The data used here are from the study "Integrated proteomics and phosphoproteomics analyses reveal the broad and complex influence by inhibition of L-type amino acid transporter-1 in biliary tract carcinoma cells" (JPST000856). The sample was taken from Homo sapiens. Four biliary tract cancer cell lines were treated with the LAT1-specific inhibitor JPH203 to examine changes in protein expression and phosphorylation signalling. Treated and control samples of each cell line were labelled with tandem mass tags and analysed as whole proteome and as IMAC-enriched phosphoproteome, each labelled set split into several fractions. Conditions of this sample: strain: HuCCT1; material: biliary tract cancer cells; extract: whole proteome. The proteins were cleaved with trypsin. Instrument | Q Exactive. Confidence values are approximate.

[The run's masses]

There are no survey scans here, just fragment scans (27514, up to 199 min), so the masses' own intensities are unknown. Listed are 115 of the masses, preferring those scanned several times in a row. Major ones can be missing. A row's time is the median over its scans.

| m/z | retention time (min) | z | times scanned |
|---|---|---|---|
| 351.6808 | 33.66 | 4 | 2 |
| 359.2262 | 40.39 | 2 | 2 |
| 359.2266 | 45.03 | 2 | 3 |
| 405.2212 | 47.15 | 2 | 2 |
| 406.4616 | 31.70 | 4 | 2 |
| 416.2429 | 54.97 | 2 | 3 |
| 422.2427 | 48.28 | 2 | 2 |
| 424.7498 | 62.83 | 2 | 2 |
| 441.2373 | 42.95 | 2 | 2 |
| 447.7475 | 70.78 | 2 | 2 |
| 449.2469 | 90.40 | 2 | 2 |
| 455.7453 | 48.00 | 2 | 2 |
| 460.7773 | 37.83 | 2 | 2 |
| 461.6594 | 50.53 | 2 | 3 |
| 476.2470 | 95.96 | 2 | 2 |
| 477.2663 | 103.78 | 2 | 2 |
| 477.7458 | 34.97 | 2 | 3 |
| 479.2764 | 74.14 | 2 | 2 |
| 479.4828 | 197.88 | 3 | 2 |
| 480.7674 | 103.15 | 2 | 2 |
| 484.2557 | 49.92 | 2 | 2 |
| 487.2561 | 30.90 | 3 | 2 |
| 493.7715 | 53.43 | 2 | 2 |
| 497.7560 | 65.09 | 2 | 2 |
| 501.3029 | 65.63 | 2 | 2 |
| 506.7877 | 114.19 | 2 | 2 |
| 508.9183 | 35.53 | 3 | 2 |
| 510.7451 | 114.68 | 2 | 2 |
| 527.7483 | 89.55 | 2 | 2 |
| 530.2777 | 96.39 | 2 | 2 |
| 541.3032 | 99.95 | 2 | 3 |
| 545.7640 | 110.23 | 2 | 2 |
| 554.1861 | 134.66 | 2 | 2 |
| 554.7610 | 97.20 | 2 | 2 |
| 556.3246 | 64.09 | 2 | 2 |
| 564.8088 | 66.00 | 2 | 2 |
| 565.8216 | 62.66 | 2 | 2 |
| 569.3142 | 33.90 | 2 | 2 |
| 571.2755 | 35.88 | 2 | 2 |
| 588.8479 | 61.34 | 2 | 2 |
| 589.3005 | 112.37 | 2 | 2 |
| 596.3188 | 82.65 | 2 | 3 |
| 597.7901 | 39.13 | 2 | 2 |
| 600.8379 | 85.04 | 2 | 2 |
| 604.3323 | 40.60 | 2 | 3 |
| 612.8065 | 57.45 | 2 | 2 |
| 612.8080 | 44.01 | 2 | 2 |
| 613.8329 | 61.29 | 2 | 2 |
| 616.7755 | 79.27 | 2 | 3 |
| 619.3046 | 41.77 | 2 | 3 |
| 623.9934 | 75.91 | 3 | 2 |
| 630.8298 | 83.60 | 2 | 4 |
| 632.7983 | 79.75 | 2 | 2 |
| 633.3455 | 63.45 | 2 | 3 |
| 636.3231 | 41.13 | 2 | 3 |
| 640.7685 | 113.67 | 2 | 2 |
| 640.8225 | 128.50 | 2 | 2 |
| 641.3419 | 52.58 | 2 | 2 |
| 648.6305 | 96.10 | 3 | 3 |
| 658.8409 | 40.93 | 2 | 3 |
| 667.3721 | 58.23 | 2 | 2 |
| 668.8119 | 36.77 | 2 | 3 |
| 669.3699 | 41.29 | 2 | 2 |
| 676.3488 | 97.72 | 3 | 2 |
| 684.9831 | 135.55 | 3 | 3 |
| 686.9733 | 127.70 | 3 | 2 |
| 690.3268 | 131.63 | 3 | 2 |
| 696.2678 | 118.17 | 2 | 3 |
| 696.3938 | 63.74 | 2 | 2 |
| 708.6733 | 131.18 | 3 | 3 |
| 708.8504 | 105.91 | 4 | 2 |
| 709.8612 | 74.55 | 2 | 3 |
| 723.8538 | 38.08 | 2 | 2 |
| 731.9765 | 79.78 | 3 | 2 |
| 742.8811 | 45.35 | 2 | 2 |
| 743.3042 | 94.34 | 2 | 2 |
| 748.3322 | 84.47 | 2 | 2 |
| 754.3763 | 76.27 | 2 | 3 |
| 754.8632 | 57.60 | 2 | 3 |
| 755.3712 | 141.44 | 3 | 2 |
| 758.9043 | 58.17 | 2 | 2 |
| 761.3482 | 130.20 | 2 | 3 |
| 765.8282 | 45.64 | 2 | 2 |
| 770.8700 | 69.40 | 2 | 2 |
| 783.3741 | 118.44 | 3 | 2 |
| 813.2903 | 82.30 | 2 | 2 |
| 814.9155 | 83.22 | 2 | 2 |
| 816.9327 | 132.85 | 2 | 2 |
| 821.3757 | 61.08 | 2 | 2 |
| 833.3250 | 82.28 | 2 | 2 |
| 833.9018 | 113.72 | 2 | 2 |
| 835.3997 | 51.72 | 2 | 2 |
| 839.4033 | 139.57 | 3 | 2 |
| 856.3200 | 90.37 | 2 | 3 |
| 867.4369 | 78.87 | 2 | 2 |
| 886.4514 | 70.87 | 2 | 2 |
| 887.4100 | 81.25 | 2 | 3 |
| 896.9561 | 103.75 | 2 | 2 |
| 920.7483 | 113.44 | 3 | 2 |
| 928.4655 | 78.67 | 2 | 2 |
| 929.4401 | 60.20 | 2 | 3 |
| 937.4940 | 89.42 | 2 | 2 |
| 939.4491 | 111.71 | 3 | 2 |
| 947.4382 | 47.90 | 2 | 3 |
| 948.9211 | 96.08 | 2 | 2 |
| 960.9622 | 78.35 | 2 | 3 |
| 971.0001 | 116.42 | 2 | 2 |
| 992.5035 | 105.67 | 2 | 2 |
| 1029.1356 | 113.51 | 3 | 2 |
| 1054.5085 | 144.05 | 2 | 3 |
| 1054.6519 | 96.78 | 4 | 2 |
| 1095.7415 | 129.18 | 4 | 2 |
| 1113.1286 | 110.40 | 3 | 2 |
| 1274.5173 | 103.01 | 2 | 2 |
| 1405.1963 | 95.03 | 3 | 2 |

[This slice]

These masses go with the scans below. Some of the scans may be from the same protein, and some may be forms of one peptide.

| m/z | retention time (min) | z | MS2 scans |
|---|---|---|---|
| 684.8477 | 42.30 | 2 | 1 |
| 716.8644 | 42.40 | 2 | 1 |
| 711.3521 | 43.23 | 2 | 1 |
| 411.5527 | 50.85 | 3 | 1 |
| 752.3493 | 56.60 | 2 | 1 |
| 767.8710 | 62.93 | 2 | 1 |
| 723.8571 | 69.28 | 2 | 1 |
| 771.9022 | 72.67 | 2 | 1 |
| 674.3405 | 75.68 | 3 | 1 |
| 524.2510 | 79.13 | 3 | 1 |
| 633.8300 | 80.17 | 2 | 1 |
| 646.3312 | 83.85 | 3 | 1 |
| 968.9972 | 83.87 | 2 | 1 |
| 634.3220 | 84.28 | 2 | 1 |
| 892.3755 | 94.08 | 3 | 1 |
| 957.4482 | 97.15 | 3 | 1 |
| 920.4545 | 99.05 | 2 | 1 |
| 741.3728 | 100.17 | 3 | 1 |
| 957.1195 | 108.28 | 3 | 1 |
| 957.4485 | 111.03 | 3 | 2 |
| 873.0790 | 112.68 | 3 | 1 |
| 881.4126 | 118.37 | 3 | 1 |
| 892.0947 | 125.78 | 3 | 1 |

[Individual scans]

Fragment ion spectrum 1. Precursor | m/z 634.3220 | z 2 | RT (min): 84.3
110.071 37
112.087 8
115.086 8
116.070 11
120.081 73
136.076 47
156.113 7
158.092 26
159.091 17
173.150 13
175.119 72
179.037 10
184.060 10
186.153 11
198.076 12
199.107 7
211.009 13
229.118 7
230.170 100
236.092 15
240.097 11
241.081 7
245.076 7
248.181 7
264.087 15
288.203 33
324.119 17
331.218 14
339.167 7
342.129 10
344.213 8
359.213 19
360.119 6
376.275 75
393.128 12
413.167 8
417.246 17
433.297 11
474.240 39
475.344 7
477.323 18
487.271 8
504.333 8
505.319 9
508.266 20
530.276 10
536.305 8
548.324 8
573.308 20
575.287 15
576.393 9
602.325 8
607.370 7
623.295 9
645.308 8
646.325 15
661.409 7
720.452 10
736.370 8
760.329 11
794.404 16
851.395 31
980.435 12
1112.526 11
Call: (+229.16)-EN(+0.98)VYDELR - confident, 99%
From: SWI/SNF-related matrix-associated actin-dependent regulator of chromatin subfamily A member 5 (SMARCA5, O60264)
Peak identities: 112.087 -> immonium R-NH3, 136.076 -> immonium Y, 158.092 -> y1-NH3, 175.119 -> y1, 230.170 -> tag ion, 288.203 -> y2, 331.218 -> a1, 339.167 -> y5-H2O^2+, 359.213 -> b1, 417.246 -> y3, 474.240 -> b2, 573.308 -> b3, 736.370 -> b4, 794.404 -> y6, 851.395 -> b5, 980.435 -> b6

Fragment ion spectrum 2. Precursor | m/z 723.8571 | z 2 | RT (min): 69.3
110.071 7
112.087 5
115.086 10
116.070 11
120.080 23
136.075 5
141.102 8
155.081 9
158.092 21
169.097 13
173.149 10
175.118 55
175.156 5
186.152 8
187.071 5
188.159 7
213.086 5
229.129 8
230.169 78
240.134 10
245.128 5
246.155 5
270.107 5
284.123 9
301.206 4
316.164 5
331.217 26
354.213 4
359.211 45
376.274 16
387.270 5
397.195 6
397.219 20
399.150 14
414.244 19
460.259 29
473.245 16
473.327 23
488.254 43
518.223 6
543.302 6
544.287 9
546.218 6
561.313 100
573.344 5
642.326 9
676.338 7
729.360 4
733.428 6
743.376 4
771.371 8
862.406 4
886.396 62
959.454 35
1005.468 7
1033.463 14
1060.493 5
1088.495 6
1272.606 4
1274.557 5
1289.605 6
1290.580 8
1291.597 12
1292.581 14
Call: (+229.16)-EEPGEDFPAAR - confident, 99%
From: Transferrin receptor protein 1 (TFRC, P02786)
Peak identities: 112.087 -> immonium R-NH3, 120.080 -> immonium F, 141.102 -> int. PA-CO, 155.081 -> int. PG, 158.092 -> y1-NH3, 169.097 -> int. PA, 175.118 -> y1, 187.071 -> int. GE, 229.129 -> y2-NH3, 230.169 -> tag ion, 240.134 -> int. PAA, 245.128 -> int. FP, 246.155 -> y2, 284.123 -> int. EPG, 316.164 -> int. FPA, 331.217 -> a1, 359.211 -> b1, 397.219 -> y4-NH3, 399.150 -> int. PGED, 414.244 -> y4, 460.259 -> a2, 488.254 -> b2, 544.287 -> y5-NH3, 546.218 -> int. PGEDF, 561.313 -> y5, 642.326 -> b4, 676.338 -> y6, 743.376 -> a5, 771.371 -> b5, 862.406 -> y8, 886.396 -> b6, 959.454 -> y9, 1005.468 -> a7, 1033.463 -> b7, 1088.495 -> y10

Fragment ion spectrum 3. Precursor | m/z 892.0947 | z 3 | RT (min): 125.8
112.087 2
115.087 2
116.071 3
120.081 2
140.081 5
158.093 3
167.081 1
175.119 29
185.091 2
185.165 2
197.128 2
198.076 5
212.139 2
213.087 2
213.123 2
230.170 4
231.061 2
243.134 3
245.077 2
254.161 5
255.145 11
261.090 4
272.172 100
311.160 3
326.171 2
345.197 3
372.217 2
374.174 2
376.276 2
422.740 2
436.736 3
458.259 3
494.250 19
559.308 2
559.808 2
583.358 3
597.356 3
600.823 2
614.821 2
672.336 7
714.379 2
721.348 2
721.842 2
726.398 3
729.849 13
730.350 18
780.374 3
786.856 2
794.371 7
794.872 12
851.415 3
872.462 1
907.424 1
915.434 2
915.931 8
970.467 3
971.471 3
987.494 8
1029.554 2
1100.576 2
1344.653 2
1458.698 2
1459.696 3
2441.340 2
Call: (+229.16)-DRLEEDLQDDEIEMLVDDPR - confident, 99%
From: FERM domain-containing protein 6 (FRMD6, Q96NE9)
Peak identities: 112.087 -> immonium R-NH3, 158.093 -> y1-NH3, 175.119 -> y1, 185.091 -> int. DP-CO, 213.087 -> int. DP, 230.170 -> tag ion, 231.061 -> int. DD, 243.134 -> int. LE, 245.077 -> int. ED, 254.161 -> y2-H2O, 255.145 -> y2-NH3, 261.090 -> int. EM, 272.172 -> y2, 345.197 -> b1, 372.217 -> b4^2+, 374.174 -> int. IEM, 436.736 -> b5^2+, 494.250 -> b6^2+, 597.356 -> b3-NH3, 614.821 -> b8^2+, 672.336 -> b9^2+, 714.379 -> y6, 726.398 -> b4-NH3, 729.849 -> b10^2+, 730.350 -> b10^2+ isotope, 794.371 -> b11^2+, 794.872 -> b11^2+ isotope, 872.462 -> b5, 915.434 -> b13^2+, 970.467 -> b6-NH3, 971.471 -> b6-NH3 isotope, 987.494 -> b6, 1100.576 -> b7, 1458.698 -> b10, 1459.696 -> b10 isotope

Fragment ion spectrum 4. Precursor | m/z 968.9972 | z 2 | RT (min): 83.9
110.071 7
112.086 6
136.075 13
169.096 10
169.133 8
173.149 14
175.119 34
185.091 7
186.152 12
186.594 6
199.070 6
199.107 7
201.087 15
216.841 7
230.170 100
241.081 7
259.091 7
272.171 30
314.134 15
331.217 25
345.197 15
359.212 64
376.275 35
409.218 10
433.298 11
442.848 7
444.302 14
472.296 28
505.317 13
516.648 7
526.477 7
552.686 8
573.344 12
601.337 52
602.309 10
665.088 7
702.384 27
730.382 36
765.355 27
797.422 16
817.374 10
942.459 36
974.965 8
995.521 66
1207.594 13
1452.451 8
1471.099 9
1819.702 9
Call: (+229.16)-EIQ(+0.98)EPDPTYEEK(+229.16) - confident, 99%
From: SWI/SNF-related matrix-associated actin-dependent regulator of chromatin subfamily A member 5 (SMARCA5, O60264)
Peak identities: 136.075 -> immonium Y, 199.107 -> int. PT, 230.170 -> tag ion, 241.081 -> int. Q(+0.98)E-H2O, 259.091 -> int. Q(+0.98)E, 314.134 -> int. DPT, 331.217 -> a1, 359.212 -> b1, 376.275 -> y1, 444.302 -> a2, 472.296 -> b2, 505.317 -> y2, 573.344 -> a3, 601.337 -> b3, 702.384 -> a4, 730.382 -> b4, 797.422 -> y4, 942.459 -> b6, 995.521 -> y6, 1207.594 -> y8

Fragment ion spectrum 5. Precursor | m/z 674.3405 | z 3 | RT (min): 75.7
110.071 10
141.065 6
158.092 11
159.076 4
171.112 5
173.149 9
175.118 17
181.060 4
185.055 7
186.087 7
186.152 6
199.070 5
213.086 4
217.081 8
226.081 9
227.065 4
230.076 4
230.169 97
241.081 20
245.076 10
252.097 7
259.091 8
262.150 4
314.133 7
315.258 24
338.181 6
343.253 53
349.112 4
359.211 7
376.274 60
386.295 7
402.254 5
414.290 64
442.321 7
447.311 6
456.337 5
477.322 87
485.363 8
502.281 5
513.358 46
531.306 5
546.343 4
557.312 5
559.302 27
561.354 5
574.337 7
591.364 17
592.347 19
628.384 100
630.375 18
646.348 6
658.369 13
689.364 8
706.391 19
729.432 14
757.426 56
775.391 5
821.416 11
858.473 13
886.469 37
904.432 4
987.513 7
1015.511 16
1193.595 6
Call: (+229.16)-LAVDEEENADNN(+0.98)TK(+229.16) - tentative, 50%; or (+229.16)-LAVDEEENADN(+0.98)NTK(+229.16) - tentative, 45%
Same sequence; the site is what is uncertain.
From: Transferrin receptor protein 1 (TFRC, P02786)
Peak identities under the best match: 158.092 -> int. NA-CO, 171.112 -> int. AV, 186.087 -> int. NA, 199.070 -> int. N(+0.98)T-H2O, 217.081 -> int. N(+0.98)T, 227.065 -> int. DE-H2O, 230.076 -> int. DN, 230.169 -> tag ion, 241.081 -> int. EE-H2O, 245.076 -> int. DE, 259.091 -> int. EE, 315.258 -> a1, 343.253 -> b1, 376.274 -> y1, 386.295 -> a2, 414.290 -> b2, 477.322 -> y2, 485.363 -> a3, 513.358 -> b3, 574.337 -> y3-H2O, 592.347 -> y3, 628.384 -> b4, 689.364 -> y4-NH3, 706.391 -> y4, 729.432 -> a5, 757.426 -> b5, 821.416 -> y5, 858.473 -> a6, 886.469 -> b6, 987.513 -> a7, 1015.511 -> b7

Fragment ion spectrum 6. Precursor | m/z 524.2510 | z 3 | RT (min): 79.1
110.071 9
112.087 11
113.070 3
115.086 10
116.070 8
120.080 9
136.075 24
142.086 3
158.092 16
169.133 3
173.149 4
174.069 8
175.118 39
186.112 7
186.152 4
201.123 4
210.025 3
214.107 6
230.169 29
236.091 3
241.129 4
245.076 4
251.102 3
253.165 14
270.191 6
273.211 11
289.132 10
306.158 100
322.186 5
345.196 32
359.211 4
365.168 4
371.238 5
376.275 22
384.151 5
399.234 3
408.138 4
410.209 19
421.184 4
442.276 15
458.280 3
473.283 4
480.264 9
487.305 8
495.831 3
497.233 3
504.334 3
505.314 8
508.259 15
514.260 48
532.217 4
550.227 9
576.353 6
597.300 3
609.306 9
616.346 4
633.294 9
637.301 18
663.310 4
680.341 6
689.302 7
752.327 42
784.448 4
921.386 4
Call: (+229.16)-DYEDLREDMR - confident, 99%
From: Laminin subunit gamma-1 (LAMC1, P11047)
Peak identities: 112.087 -> immonium R-NH3, 136.075 -> immonium Y, 158.092 -> y1-NH3, 175.118 -> y1, 230.169 -> tag ion, 245.076 -> int. ED, 270.191 -> int. LR, 289.132 -> y2-NH3, 306.158 -> y2, 345.196 -> b1, 399.234 -> int. LRE, 408.138 -> int. YED, 410.209 -> y6^2+, 421.184 -> y3, 480.264 -> a2, 508.259 -> b2, 514.260 -> int. EDLR, 532.217 -> y4-H2O, 550.227 -> y4, 609.306 -> a3, 633.294 -> b8^2+, 637.301 -> b3, 689.302 -> y5-NH3, 752.327 -> b4

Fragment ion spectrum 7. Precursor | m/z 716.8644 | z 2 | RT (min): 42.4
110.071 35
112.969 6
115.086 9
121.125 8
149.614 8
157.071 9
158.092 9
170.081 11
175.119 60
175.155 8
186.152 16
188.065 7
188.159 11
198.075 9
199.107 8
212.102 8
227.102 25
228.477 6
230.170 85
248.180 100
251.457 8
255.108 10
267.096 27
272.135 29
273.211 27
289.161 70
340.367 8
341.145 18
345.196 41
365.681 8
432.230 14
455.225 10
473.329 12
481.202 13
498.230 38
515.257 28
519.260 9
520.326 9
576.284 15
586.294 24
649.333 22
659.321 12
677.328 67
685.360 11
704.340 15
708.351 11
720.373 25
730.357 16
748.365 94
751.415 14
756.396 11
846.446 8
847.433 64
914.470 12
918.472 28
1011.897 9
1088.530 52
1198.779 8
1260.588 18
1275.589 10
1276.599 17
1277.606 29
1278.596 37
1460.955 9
Call: (+229.16)-DSSGTAVAPENR - confident, 99%
From: NEDD4-like E3 ubiquitin-protein ligase WWP2 (WWP2, O00308)
Peak identities: 158.092 -> y1-NH3, 175.119 -> y1, 199.107 -> int. PE-CO, 227.102 -> int. PE, 230.170 -> tag ion, 272.135 -> y2-NH3, 289.161 -> y2, 341.145 -> int. PEN, 345.196 -> b1, 432.230 -> b2, 498.230 -> y4-NH3, 515.257 -> y4, 519.260 -> b3, 576.284 -> b4, 586.294 -> y5, 649.333 -> a5, 659.321 -> b5-H2O, 677.328 -> b5, 685.360 -> y6, 708.351 -> parent-NH3^2+, 720.373 -> a6, 730.357 -> b6-H2O, 748.365 -> b6, 756.396 -> y7, 847.433 -> b7, 914.470 -> y9, 918.472 -> b8, 1088.530 -> y11

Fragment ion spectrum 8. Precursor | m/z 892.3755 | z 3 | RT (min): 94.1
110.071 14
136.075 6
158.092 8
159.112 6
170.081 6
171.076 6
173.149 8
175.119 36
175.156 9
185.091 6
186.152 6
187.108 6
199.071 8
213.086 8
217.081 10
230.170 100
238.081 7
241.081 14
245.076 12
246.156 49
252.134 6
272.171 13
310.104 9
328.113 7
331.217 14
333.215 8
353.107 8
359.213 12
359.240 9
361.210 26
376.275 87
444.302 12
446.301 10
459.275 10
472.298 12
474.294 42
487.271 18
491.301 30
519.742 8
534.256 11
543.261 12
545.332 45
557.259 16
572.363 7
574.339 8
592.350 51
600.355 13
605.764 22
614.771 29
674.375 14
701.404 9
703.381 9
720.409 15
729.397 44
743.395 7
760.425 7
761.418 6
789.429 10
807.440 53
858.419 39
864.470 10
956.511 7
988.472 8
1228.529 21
Call: (+229.16)-MLAES(+79.97)DES(+79.97)GDEESVSQTDK(+229.16) - tentative, 50%; or (+229.16)-MLAES(+79.97)DESGDEES(+79.97)VSQTDK(+229.16) - doubtful, 35%; or (+229.16)-MLAESDES(+79.97)GDEES(+79.97)VSQTDK(+229.16) - doubtful, 10%
Same sequence; the site is what is uncertain.
From: Oxysterol-binding protein 1 (OSBP, P22059)
Peak identities under the best match: 159.112 -> int. SV-CO, 187.108 -> int. SV, 199.071 -> int. ES-H2O, 217.081 -> int. ES, 230.170 -> tag ion, 245.076 -> int. DE, 246.156 -> y2^2+, 333.215 -> a1, 361.210 -> b1, 376.275 -> y1, 446.301 -> a2, 474.294 -> b2, 491.301 -> y2, 545.332 -> b3, 574.339 -> y3-H2O, 592.350 -> y3, 674.375 -> b4, 703.381 -> y4-NH3, 720.409 -> y4, 743.395 -> b5-H3PO4, 789.429 -> y5-H2O, 807.440 -> y5, 858.419 -> b6-H3PO4

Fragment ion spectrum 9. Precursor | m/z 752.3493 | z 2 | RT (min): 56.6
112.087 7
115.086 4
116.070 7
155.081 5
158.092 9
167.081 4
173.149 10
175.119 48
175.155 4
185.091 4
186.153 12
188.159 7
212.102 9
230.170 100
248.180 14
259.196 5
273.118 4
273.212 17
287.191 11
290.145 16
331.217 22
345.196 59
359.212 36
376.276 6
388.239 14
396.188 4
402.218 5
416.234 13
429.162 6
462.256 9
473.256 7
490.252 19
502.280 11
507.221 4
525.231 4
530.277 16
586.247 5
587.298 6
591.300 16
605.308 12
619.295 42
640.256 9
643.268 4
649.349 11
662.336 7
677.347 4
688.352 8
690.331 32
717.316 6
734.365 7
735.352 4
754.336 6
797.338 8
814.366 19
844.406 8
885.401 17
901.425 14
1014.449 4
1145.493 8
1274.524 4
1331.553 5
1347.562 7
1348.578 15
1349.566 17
Call: (+229.16)-EMEAPGGPSEDR - confident, 99%
From: pre-mRNA 3' end processing protein WDR33 (WDR33, Q9C0J8)
Peak identities: 112.087 -> immonium R-NH3, 155.081 -> int. PG, 158.092 -> y1-NH3, 167.081 -> int. PS-H2O, 175.119 -> y1, 185.091 -> int. PS, 212.102 -> int. PGG, 230.170 -> tag ion, 273.118 -> y2-NH3, 290.145 -> y2, 331.217 -> a1, 359.212 -> b1, 396.188 -> int. PGGPS, 429.162 -> int. PSED, 462.256 -> a2, 490.252 -> b2, 525.231 -> int. PGGPSE, 586.247 -> y5-NH3, 591.300 -> a3, 619.295 -> b3, 643.268 -> y6-NH3, 662.336 -> a4, 690.331 -> b4, 717.316 -> y7, 797.338 -> y8-NH3, 814.366 -> y8, 844.406 -> b6, 885.401 -> y9, 901.425 -> b7, 1014.449 -> y10, 1145.493 -> y11

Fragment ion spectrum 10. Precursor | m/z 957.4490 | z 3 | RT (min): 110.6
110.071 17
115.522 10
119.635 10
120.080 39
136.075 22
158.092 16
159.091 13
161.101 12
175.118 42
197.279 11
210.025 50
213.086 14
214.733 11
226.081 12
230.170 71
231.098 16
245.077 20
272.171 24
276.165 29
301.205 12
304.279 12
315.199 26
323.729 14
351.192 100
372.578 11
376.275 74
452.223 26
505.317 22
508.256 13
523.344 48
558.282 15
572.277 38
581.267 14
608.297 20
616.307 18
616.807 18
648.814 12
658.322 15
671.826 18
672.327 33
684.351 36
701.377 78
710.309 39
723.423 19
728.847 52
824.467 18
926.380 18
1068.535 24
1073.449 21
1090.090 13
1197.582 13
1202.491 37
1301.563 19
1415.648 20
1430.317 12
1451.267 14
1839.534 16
Call: (+229.16)-AREN(+0.98)PSEEAQNLVEFTDEEGYGR - fairly confident, 95%
From: Splicing factor 3A subunit 3 (SF3A3, Q12874)
Peak identities: 120.080 -> immonium F, 136.075 -> immonium Y, 158.092 -> y1-NH3, 175.118 -> y1, 213.086 -> int. N(+0.98)P, 230.170 -> tag ion, 245.077 -> int. EN(+0.98), 301.205 -> b1, 351.192 -> b4^2+, 452.223 -> y4, 572.277 -> b8^2+, 581.267 -> y5, 671.826 -> b10^2+, 684.351 -> b4-NH3, 701.377 -> b4, 710.309 -> y6, 728.847 -> b11^2+, 926.380 -> y8, 1073.449 -> y9, 1202.491 -> y10, 1301.563 -> y11

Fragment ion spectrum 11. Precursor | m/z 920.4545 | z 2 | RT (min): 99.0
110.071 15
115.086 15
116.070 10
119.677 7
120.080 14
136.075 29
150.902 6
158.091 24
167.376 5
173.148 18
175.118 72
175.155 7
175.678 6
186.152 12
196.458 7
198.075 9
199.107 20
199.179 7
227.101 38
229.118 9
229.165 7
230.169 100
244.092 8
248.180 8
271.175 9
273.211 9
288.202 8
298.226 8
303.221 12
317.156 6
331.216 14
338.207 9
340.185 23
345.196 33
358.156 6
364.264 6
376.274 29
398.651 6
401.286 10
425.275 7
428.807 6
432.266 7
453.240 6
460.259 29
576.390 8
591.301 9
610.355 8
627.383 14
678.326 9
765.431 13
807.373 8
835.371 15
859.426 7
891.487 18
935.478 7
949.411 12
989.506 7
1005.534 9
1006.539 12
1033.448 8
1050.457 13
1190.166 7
Call: (+229.16)-TEMQ(+0.98)DNTYPEILR - fairly confident, 95%
From: ATP-dependent RNA helicase DHX15 (DHX15, O43143)
Peak identities: 136.075 -> immonium Y, 158.091 -> y1-NH3, 175.118 -> y1, 230.169 -> tag ion, 271.175 -> y2-NH3, 288.202 -> y2, 303.221 -> a1, 331.216 -> b1, 340.185 -> int. PEI, 401.286 -> y3, 432.266 -> a2, 460.259 -> b2, 591.301 -> b3, 610.355 -> y5-NH3, 627.383 -> y5, 807.373 -> a5, 835.371 -> b5, 891.487 -> y7, 949.411 -> b6, 1005.534 -> y8, 1050.457 -> b7

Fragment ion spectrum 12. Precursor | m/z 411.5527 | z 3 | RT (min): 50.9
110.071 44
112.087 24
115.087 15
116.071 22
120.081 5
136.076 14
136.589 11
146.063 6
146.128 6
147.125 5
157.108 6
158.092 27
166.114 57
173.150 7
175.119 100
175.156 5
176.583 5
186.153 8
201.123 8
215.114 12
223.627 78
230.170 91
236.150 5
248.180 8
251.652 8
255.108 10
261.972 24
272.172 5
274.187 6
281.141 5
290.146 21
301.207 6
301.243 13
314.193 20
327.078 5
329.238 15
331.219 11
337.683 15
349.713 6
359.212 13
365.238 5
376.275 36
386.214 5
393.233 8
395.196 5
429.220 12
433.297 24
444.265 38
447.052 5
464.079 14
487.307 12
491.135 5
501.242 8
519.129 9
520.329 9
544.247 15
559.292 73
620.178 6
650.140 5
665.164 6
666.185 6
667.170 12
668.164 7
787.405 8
Call: (+229.16)-VDDIDDRR - confident, 99%
From: Unconventional myosin-Ie (MYO1E, Q12965)
Peak identities: 112.087 -> immonium R-NH3, 157.108 -> y1-H2O, 158.092 -> y1-NH3, 166.114 -> y2^2+, 175.119 -> y1, 215.114 -> y3-NH3^2+, 223.627 -> y3^2+, 230.170 -> tag ion, 281.141 -> y4^2+, 301.243 -> a1, 314.193 -> y2-NH3, 329.238 -> b1, 331.219 -> y2, 337.683 -> y5^2+, 395.196 -> y6^2+, 429.220 -> y3-NH3, 444.265 -> b2, 544.247 -> y4-NH3, 559.292 -> b3, 787.405 -> b5

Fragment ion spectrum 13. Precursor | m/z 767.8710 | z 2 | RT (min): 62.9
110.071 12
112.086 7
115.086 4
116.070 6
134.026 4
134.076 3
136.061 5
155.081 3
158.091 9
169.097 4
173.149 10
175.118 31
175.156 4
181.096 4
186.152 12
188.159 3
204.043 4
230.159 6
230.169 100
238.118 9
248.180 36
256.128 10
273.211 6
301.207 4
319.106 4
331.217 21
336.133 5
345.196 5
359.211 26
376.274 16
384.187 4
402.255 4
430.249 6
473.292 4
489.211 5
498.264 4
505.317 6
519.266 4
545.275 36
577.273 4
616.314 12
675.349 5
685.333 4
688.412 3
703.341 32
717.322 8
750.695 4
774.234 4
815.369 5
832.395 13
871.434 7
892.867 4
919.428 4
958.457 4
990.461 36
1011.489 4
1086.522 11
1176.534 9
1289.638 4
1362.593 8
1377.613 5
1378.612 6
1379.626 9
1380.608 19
Call: no reliable match

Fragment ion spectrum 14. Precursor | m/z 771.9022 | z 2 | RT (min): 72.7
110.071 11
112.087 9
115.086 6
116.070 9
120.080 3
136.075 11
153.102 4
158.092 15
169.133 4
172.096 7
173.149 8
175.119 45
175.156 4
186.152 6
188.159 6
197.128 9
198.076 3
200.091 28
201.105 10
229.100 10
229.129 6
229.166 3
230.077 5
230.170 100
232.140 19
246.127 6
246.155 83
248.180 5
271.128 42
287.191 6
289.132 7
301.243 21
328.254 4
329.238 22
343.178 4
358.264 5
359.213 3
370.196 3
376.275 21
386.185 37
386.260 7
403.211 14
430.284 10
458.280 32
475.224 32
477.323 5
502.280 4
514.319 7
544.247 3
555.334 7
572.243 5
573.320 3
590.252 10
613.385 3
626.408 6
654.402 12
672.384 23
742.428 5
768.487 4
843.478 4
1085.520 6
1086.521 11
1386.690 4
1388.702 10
Call: (+229.16)-VQ(+0.98)PVIGEN(+0.98)GGDAR - confident, 99%
From: Oxysterol-binding protein 1 (OSBP, P22059)
Peak identities: 112.087 -> immonium R-NH3, 158.092 -> y1-NH3, 175.119 -> y1, 229.129 -> y2-NH3, 230.077 -> int. N(+0.98)GG, 230.170 -> tag ion, 246.155 -> y2, 301.243 -> a1, 329.238 -> b1, 430.284 -> a2, 458.280 -> b2, 475.224 -> y5, 555.334 -> b3, 572.243 -> y6-H2O, 590.252 -> y6, 626.408 -> a4, 654.402 -> b4, 1085.520 -> y11

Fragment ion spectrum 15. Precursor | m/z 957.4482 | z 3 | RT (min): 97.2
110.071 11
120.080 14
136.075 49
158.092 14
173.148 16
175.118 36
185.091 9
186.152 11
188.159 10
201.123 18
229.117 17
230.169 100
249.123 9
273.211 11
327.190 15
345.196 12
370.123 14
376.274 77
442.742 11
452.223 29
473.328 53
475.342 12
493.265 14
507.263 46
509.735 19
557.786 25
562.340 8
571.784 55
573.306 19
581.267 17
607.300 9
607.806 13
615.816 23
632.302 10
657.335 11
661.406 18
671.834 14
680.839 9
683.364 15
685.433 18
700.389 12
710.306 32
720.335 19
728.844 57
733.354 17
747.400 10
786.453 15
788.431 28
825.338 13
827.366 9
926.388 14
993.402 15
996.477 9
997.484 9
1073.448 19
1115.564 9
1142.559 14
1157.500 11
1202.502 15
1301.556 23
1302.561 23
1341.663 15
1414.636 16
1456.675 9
Same precursor as scan 10, but 13 min earlier. A modification may sit on another residue here, which would move the fragments between the two sites. Recurring here: scan 10's y1, y4, y5, y6, y8, y9, y10 and y11.
Call: (+229.16)-ARENPSEEAQN(+0.98)LVEFTDEEGYGR - leaning, 75%; or (+229.16)-ARENPSEEAQ(+0.98)NLVEFTDEEGYGR - doubtful, 15%
Same sequence; the site is what is uncertain.
From: Splicing factor 3A subunit 3 (SF3A3, Q12874)
Peak identities under the best match: 120.080 -> immonium F, 136.075 -> immonium Y, 158.092 -> y1-NH3, 175.118 -> y1, 185.091 -> int. PS, 201.123 -> int. N(+0.98)L-CO, 229.117 -> int. N(+0.98)L, 230.169 -> tag ion, 249.123 -> int. FT, 273.211 -> a1, 442.742 -> b6^2+, 452.223 -> y4, 507.263 -> b7^2+, 571.784 -> b8^2+, 581.267 -> y5, 607.300 -> b9^2+, 607.806 -> b9^2+ isotope, 683.364 -> b4-NH3, 700.389 -> b4, 710.306 -> y6, 720.335 -> b11-NH3^2+, 728.844 -> b11^2+, 825.338 -> y7, 926.388 -> y8, 996.477 -> b7-NH3, 997.484 -> b7-NH3 isotope, 1073.448 -> y9, 1142.559 -> b8, 1202.502 -> y10, 1301.556 -> y11, 1302.561 -> y11 isotope, 1341.663 -> b10, 1414.636 -> y12, 1456.675 -> b11

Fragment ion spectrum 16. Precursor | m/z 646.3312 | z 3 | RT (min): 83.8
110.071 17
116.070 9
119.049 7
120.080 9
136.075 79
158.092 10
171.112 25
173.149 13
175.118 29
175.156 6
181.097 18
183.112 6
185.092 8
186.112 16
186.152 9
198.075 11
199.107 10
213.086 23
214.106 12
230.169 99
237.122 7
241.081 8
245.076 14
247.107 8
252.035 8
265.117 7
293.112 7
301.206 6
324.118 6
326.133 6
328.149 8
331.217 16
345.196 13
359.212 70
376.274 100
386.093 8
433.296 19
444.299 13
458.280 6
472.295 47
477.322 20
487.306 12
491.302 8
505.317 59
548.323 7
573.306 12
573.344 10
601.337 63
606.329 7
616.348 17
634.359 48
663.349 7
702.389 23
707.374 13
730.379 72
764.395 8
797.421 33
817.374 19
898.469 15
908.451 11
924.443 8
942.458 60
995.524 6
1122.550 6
The same neutral mass as scan 4, at another charge and at about the same time. Shared peaks include that scan's b2, b3, b4, b6, y1, y2, y4 and y6.
Call: (+229.16)-EIQ(+0.98)EPDPTYEEK(+229.16) - confident, 99%
From: SWI/SNF-related matrix-associated actin-dependent regulator of chromatin subfamily A member 5 (SMARCA5, O60264)
Peak identities: 136.075 -> immonium Y, 171.112 -> int. PT-CO, 181.097 -> int. PT-H2O, 185.092 -> int. PD-CO, 199.107 -> int. PT, 213.086 -> int. PD, 230.169 -> tag ion, 237.122 -> int. TY-CO, 247.107 -> int. TY-H2O, 265.117 -> int. TY, 293.112 -> int. YE, 331.217 -> a1, 359.212 -> b1, 376.274 -> y1, 444.299 -> a2, 472.295 -> b2, 487.306 -> y2-H2O, 505.317 -> y2, 573.344 -> a3, 601.337 -> b3, 616.348 -> y3-H2O, 634.359 -> y3, 702.389 -> a4, 730.379 -> b4, 797.421 -> y4, 898.469 -> y5, 924.443 -> b6-H2O, 942.458 -> b6, 995.524 -> y6, 1122.550 -> b8-H2O

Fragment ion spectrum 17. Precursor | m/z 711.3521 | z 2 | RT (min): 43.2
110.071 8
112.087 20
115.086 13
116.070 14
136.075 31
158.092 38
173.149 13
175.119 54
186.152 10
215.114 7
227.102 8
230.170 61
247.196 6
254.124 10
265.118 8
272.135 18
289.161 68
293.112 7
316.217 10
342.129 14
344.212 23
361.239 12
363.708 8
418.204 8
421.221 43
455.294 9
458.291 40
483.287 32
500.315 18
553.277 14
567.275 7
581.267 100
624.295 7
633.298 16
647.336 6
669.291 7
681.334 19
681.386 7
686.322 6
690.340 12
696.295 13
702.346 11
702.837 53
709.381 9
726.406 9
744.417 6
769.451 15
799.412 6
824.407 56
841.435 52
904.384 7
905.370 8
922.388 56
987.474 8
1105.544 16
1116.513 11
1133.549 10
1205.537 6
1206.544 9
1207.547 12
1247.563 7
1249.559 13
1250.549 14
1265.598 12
Call: (+229.16)-NRPEDYQ(+0.98)GGR - confident, 99%
From: Protein disulfide-isomerase A6 (PDIA6, Q15084)
Peak identities: 112.087 -> immonium R-NH3, 136.075 -> immonium Y, 158.092 -> y1-NH3, 175.119 -> y1, 215.114 -> y2-NH3, 227.102 -> int. PE, 230.170 -> tag ion, 265.118 -> int. YQ(+0.98)-CO, 272.135 -> y3-NH3, 289.161 -> y3, 293.112 -> int. YQ(+0.98), 316.217 -> a1, 342.129 -> int. PED, 344.212 -> b1, 418.204 -> y4, 421.221 -> b5^2+, 483.287 -> b2-NH3, 500.315 -> b2, 567.275 -> b7^2+, 581.267 -> y5, 624.295 -> b9^2+, 696.295 -> y6, 702.346 -> parent-H2O^2+, 702.837 -> parent-NH3^2+, 709.381 -> b4-NH3, 726.406 -> b4, 824.407 -> b5-NH3, 841.435 -> b5, 904.384 -> y8-H2O, 905.370 -> y8-NH3, 922.388 -> y8, 987.474 -> b6-NH3, 1105.544 -> a7, 1116.513 -> b7-NH3, 1133.549 -> b7

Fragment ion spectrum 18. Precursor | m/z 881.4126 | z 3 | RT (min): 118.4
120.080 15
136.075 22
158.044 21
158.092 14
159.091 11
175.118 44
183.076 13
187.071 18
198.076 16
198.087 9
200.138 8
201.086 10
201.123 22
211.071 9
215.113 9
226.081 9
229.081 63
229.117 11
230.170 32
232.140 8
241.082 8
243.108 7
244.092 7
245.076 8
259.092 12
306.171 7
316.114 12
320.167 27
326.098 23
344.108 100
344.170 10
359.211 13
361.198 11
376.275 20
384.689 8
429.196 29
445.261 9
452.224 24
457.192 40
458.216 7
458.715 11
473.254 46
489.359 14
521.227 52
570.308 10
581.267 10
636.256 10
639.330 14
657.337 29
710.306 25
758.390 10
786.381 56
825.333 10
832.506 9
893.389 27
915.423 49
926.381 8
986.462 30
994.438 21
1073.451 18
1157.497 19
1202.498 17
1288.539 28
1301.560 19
Compared with scan 10, this peptide measures about 228.11 Da lighter. Recurring here: scan 10's y1, y4, y5, y6, y8, y9, y10 and y11.
Call: (+229.16)-ENPSEEAQNLVEFTDEEGYGR - fairly confident, 90%
From: Splicing factor 3A subunit 3 (SF3A3, Q12874)
Peak identities: 120.080 -> immonium F, 136.075 -> immonium Y, 158.092 -> y1-NH3, 175.118 -> y1, 215.113 -> y2-NH3, 230.170 -> tag ion, 232.140 -> y2, 316.114 -> int. EEG, 359.211 -> b1, 445.261 -> a2, 452.224 -> y4, 473.254 -> b2, 570.308 -> b3, 581.267 -> y5, 639.330 -> b4-H2O, 657.337 -> b4, 710.306 -> y6, 758.390 -> a5, 786.381 -> b5, 825.333 -> y7, 915.423 -> b6, 926.381 -> y8, 986.462 -> b7, 1073.451 -> y9, 1202.498 -> y10, 1301.560 -> y11

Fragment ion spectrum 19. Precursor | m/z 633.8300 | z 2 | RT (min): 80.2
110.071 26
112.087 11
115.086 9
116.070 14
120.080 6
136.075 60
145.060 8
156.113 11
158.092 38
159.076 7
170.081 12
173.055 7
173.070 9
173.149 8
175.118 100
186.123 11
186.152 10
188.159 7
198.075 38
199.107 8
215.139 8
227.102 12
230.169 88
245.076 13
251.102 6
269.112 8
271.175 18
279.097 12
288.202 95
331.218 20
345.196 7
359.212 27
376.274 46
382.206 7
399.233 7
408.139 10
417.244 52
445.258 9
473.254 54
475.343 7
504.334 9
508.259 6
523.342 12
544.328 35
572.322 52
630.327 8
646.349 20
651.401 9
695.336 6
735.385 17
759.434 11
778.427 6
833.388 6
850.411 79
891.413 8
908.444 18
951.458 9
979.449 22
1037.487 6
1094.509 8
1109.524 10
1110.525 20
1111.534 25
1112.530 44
Against scan 1, the neutral mass is about 0.98 Da lighter. Recurring here: that scan's b1, y1, y2 and y3. Moved by the same mass: scan 1's b2 to 473.254, b3 to 572.322, b4 to 735.385, b5 to 850.411, b6 to 979.449.
Call: (+229.16)-ENVYDELR - confident, 99%
From: SWI/SNF-related matrix-associated actin-dependent regulator of chromatin subfamily A member 5 (SMARCA5, O60264)
Peak identities: 112.087 -> immonium R-NH3, 136.075 -> immonium Y, 158.092 -> y1-NH3, 175.118 -> y1, 230.169 -> tag ion, 245.076 -> int. DE, 251.102 -> int. YD-CO, 271.175 -> y2-NH3, 279.097 -> int. YD, 288.202 -> y2, 331.218 -> a1, 359.212 -> b1, 399.233 -> y3-H2O, 408.139 -> int. YDE, 417.244 -> y3, 445.258 -> a2, 473.254 -> b2, 544.328 -> a3, 572.322 -> b3, 695.336 -> y5, 735.385 -> b4, 833.388 -> b5-NH3, 850.411 -> b5, 891.413 -> y7-NH3, 908.444 -> y7, 951.458 -> a6, 979.449 -> b6

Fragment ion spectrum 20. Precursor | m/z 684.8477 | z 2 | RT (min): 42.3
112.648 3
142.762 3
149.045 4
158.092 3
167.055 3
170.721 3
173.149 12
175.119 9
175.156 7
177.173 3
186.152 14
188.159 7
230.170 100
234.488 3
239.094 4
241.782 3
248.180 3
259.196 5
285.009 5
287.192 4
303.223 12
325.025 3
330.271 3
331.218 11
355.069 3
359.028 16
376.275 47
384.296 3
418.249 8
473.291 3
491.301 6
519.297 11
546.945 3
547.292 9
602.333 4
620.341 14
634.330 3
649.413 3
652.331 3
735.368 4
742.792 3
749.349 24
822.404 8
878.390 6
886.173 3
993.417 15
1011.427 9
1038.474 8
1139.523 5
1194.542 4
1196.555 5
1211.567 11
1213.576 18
Call: (+229.16)-TSESDEDK(+229.16) - confident, 99%
From: Rho guanine nucleotide exchange factor 28 (ARHGEF28, Q8N1W1)
Peak identities: 230.170 -> tag ion, 303.223 -> a1, 331.218 -> b1, 376.275 -> y1, 418.249 -> b2, 473.291 -> y2-H2O, 491.301 -> y2, 519.297 -> a3, 547.292 -> b3, 602.333 -> y3-H2O, 620.341 -> y3, 634.330 -> b4, 735.368 -> y4, 749.349 -> b5, 822.404 -> y5, 878.390 -> b6, 993.417 -> b7, 1038.474 -> y7

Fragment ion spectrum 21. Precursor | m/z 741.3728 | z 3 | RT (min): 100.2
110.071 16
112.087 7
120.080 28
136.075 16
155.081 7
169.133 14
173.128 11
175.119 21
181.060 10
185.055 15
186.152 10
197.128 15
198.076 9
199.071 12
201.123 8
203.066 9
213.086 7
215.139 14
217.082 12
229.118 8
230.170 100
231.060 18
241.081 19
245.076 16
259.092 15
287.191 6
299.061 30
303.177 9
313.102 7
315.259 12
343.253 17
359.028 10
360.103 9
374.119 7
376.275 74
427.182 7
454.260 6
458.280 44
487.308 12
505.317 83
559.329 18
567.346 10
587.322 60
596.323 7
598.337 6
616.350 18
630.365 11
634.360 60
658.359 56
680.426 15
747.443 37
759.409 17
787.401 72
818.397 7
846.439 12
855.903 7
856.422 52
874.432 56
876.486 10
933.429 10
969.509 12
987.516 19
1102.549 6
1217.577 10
Call: (+229.16)-IDEAESLN(+0.98)DEELEEK(+229.16) - fairly confident, 85%; or (+229.16)-IDEAESLNDEELEEK(+229.16) isolated at M+1 - doubtful, 15%
The extra dalton could be deamidation or an isotope peak.
From: SWI/SNF-related matrix-associated actin-dependent regulator of chromatin subfamily A member 5 (SMARCA5, O60264)
Peak identities under the best match: 173.128 -> int. SL-CO, 199.071 -> int. ES-H2O, 201.123 -> int. SL, 203.066 -> int. N(+0.98)D-CO, 217.082 -> int. ES, 229.118 -> int. LN(+0.98), 230.170 -> tag ion, 231.060 -> int. N(+0.98)D, 241.081 -> int. EE-H2O, 245.076 -> int. DE, 259.092 -> int. EE, 315.259 -> a1, 343.253 -> b1, 360.103 -> int. N(+0.98)DE, 374.119 -> int. DEE, 376.275 -> y1, 458.280 -> b2, 487.308 -> y2-H2O, 505.317 -> y2, 559.329 -> a3, 587.322 -> b3, 616.350 -> y3-H2O, 630.365 -> a4, 634.360 -> y3, 658.359 -> b4, 747.443 -> y4, 759.409 -> a5, 787.401 -> b5, 818.397 -> y12^2+, 846.439 -> a6, 856.422 -> b6-H2O, 874.432 -> b6, 876.486 -> y5, 969.509 -> b7-H2O, 987.516 -> b7, 1102.549 -> b8, 1217.577 -> b9

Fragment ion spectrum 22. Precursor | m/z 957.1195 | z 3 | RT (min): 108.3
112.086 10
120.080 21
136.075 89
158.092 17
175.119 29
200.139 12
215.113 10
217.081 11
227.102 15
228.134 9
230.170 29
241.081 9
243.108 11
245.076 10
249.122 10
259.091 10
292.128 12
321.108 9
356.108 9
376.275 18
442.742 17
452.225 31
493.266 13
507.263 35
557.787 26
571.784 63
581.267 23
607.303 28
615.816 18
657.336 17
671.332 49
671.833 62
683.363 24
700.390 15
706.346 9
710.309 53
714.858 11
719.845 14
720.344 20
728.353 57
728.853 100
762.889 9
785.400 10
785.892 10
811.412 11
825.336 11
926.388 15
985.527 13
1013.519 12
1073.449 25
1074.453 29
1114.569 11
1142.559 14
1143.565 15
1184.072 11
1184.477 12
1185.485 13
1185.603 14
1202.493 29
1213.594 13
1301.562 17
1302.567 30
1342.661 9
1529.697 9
Relative to scan 10, this peptide measures about 0.99 Da lighter. The peaks in common include scan 10's y1, y4, y5, y6, y8, y9, y10 and y11. Shifted by that mass, divided by the ion's charge: scan 10's b4 to 700.390, b8^2+ to 571.784, b10^2+ to 671.332, b11^2+ to 728.353.
Call: (+229.16)-ARENPSEEAQNLVEFTDEEGYGR - confident, 99%
From: Splicing factor 3A subunit 3 (SF3A3, Q12874)
Peak identities: 112.086 -> immonium R-NH3, 120.080 -> immonium F, 136.075 -> immonium Y, 158.092 -> y1-NH3, 175.119 -> y1, 200.139 -> int. NL-CO, 215.113 -> y2-NH3, 217.081 -> int. SE, 228.134 -> int. NL, 230.170 -> tag ion, 241.081 -> int. EE-H2O, 243.108 -> int. QN, 245.076 -> int. DE, 249.122 -> int. FT, 259.091 -> int. EE, 442.742 -> b6^2+, 452.225 -> y4, 507.263 -> b7^2+, 571.784 -> b8^2+, 581.267 -> y5, 607.303 -> b9^2+, 671.332 -> b10^2+, 671.833 -> b10^2+ isotope, 683.363 -> b4-NH3, 700.390 -> b4, 710.309 -> y6, 719.845 -> b11-NH3^2+, 720.344 -> b11-NH3^2+ isotope, 728.353 -> b11^2+, 728.853 -> b11^2+ isotope, 825.336 -> y7, 926.388 -> y8, 985.527 -> a7, 1013.519 -> b7, 1073.449 -> y9, 1074.453 -> y9 isotope, 1114.569 -> a8, 1142.559 -> b8, 1143.565 -> b8 isotope, 1184.477 -> y10-H2O, 1185.485 -> y10-H2O isotope, 1185.603 -> a9, 1202.493 -> y10, 1213.594 -> b9, 1301.562 -> y11

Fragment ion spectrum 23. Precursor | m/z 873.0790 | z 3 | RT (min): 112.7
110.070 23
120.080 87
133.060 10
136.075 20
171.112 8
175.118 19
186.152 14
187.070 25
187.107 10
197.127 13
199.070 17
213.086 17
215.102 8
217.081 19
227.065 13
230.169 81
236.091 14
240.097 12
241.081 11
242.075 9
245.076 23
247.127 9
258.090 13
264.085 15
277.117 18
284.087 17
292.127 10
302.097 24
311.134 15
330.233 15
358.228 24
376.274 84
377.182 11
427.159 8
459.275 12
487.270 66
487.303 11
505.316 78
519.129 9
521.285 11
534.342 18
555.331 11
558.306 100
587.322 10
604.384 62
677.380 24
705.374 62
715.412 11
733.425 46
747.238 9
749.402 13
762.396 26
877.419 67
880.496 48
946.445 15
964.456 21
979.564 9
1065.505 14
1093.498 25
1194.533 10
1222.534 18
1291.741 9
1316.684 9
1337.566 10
Call: (+229.16)-GAEAFGDSEEDGEDVFEVEK(+229.16) - confident, 99%
From: M-phase phosphoprotein 8 (MPHOSPH8, Q99549)
Peak identities: 120.080 -> immonium F, 187.070 -> int. GE, 187.107 -> int. DV-CO, 199.070 -> int. SE-H2O, 215.102 -> int. DV, 217.081 -> int. SE, 227.065 -> int. ED-H2O, 230.169 -> tag ion, 245.076 -> int. ED, 277.117 -> int. FE, 284.087 -> int. EDG-H2O, 302.097 -> int. EDG, 330.233 -> a2, 358.228 -> b2, 376.274 -> y1, 459.275 -> a3, 487.270 -> b3, 487.303 -> y2-H2O, 505.316 -> y2, 558.306 -> b4, 604.384 -> y3, 677.380 -> a5, 705.374 -> b5, 715.412 -> y4-H2O, 733.425 -> y4, 762.396 -> b6, 877.419 -> b7, 880.496 -> y5, 946.445 -> b8-H2O, 964.456 -> b8, 979.564 -> y6, 1065.505 -> a9, 1093.498 -> b9, 1222.534 -> b10, 1337.566 -> b11

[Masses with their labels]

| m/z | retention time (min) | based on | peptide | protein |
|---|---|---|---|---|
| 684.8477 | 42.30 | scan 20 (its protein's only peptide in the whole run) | (+229.16)-TSESDEDK(+229.16) | ARHGEF28 (rests on one peptide) |
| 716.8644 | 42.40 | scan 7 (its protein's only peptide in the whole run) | (+229.16)-DSSGTAVAPENR | WWP2 (rests on one peptide) |
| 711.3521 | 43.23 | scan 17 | (+229.16)-NRPEDYQ(+0.98)GGR | PDIA6 |
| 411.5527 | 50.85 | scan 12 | (+229.16)-VDDIDDRR | MYO1E |
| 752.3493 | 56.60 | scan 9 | (+229.16)-EMEAPGGPSEDR | WDR33 |
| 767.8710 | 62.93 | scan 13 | not assigned | - |
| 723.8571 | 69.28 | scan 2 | (+229.16)-EEPGEDFPAAR | TFRC |
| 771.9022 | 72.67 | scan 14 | (+229.16)-VQ(+0.98)PVIGEN(+0.98)GGDAR | OSBP |
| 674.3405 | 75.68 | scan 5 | (+229.16)-LAVDEEENADNN(+0.98)TK(+229.16) (site uncertain) | TFRC |
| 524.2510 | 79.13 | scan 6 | (+229.16)-DYEDLREDMR | LAMC1 |
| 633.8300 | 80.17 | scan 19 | (+229.16)-ENVYDELR | SMARCA5 |
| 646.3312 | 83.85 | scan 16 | (+229.16)-EIQ(+0.98)EPDPTYEEK(+229.16) | SMARCA5 |
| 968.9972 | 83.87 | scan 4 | (+229.16)-EIQ(+0.98)EPDPTYEEK(+229.16) | SMARCA5 |
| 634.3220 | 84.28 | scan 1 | (+229.16)-EN(+0.98)VYDELR | SMARCA5 |
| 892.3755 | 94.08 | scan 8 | (+229.16)-MLAES(+79.97)DES(+79.97)GDEESVSQTDK(+229.16) (site uncertain) | OSBP |
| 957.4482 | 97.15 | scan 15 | (+229.16)-ARENPSEEAQN(+0.98)LVEFTDEEGYGR (site uncertain) | SF3A3 |
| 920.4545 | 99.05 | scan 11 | (+229.16)-TEMQ(+0.98)DNTYPEILR | DHX15 |
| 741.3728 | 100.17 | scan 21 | (+229.16)-IDEAESLN(+0.98)DEELEEK(+229.16) | SMARCA5 |
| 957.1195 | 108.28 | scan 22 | (+229.16)-ARENPSEEAQNLVEFTDEEGYGR | SF3A3 |
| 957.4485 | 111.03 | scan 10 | (+229.16)-AREN(+0.98)PSEEAQNLVEFTDEEGYGR | SF3A3 |
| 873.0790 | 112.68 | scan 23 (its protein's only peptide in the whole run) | (+229.16)-GAEAFGDSEEDGEDVFEVEK(+229.16) | MPHOSPH8 (rests on one peptide) |
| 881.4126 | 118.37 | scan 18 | (+229.16)-ENPSEEAQNLVEFTDEEGYGR | SF3A3 |
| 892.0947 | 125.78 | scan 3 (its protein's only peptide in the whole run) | (+229.16)-DRLEEDLQDDEIEMLVDDPR | FRMD6 (rests on one peptide) |

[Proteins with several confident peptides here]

- Scans 1, 4, 16, 19 and 21: 3 peptides of SWI/SNF-related matrix-associated actin-dependent regulator of chromatin subfamily A member 5 (SMARCA5, O60264). These scans cover residues 72-83, 820-834 and 967-974 of its 1052 residues.
- Scans 2 and 5: 2 peptides of Transferrin receptor protein 1 (TFRC, P02786). These scans cover residues 40-53 and 110-120 of its 760 residues.
- Scans 8 and 14: 2 peptides of Oxysterol-binding protein 1 (OSBP, P22059). These scans cover residues 186-204 and 655-667 of its 807 residues.
- Scans 10, 15, 18 and 22: 2 peptides of Splicing factor 3A subunit 3 (SF3A3, Q12874). These scans cover residues 116-138 of its 501 residues.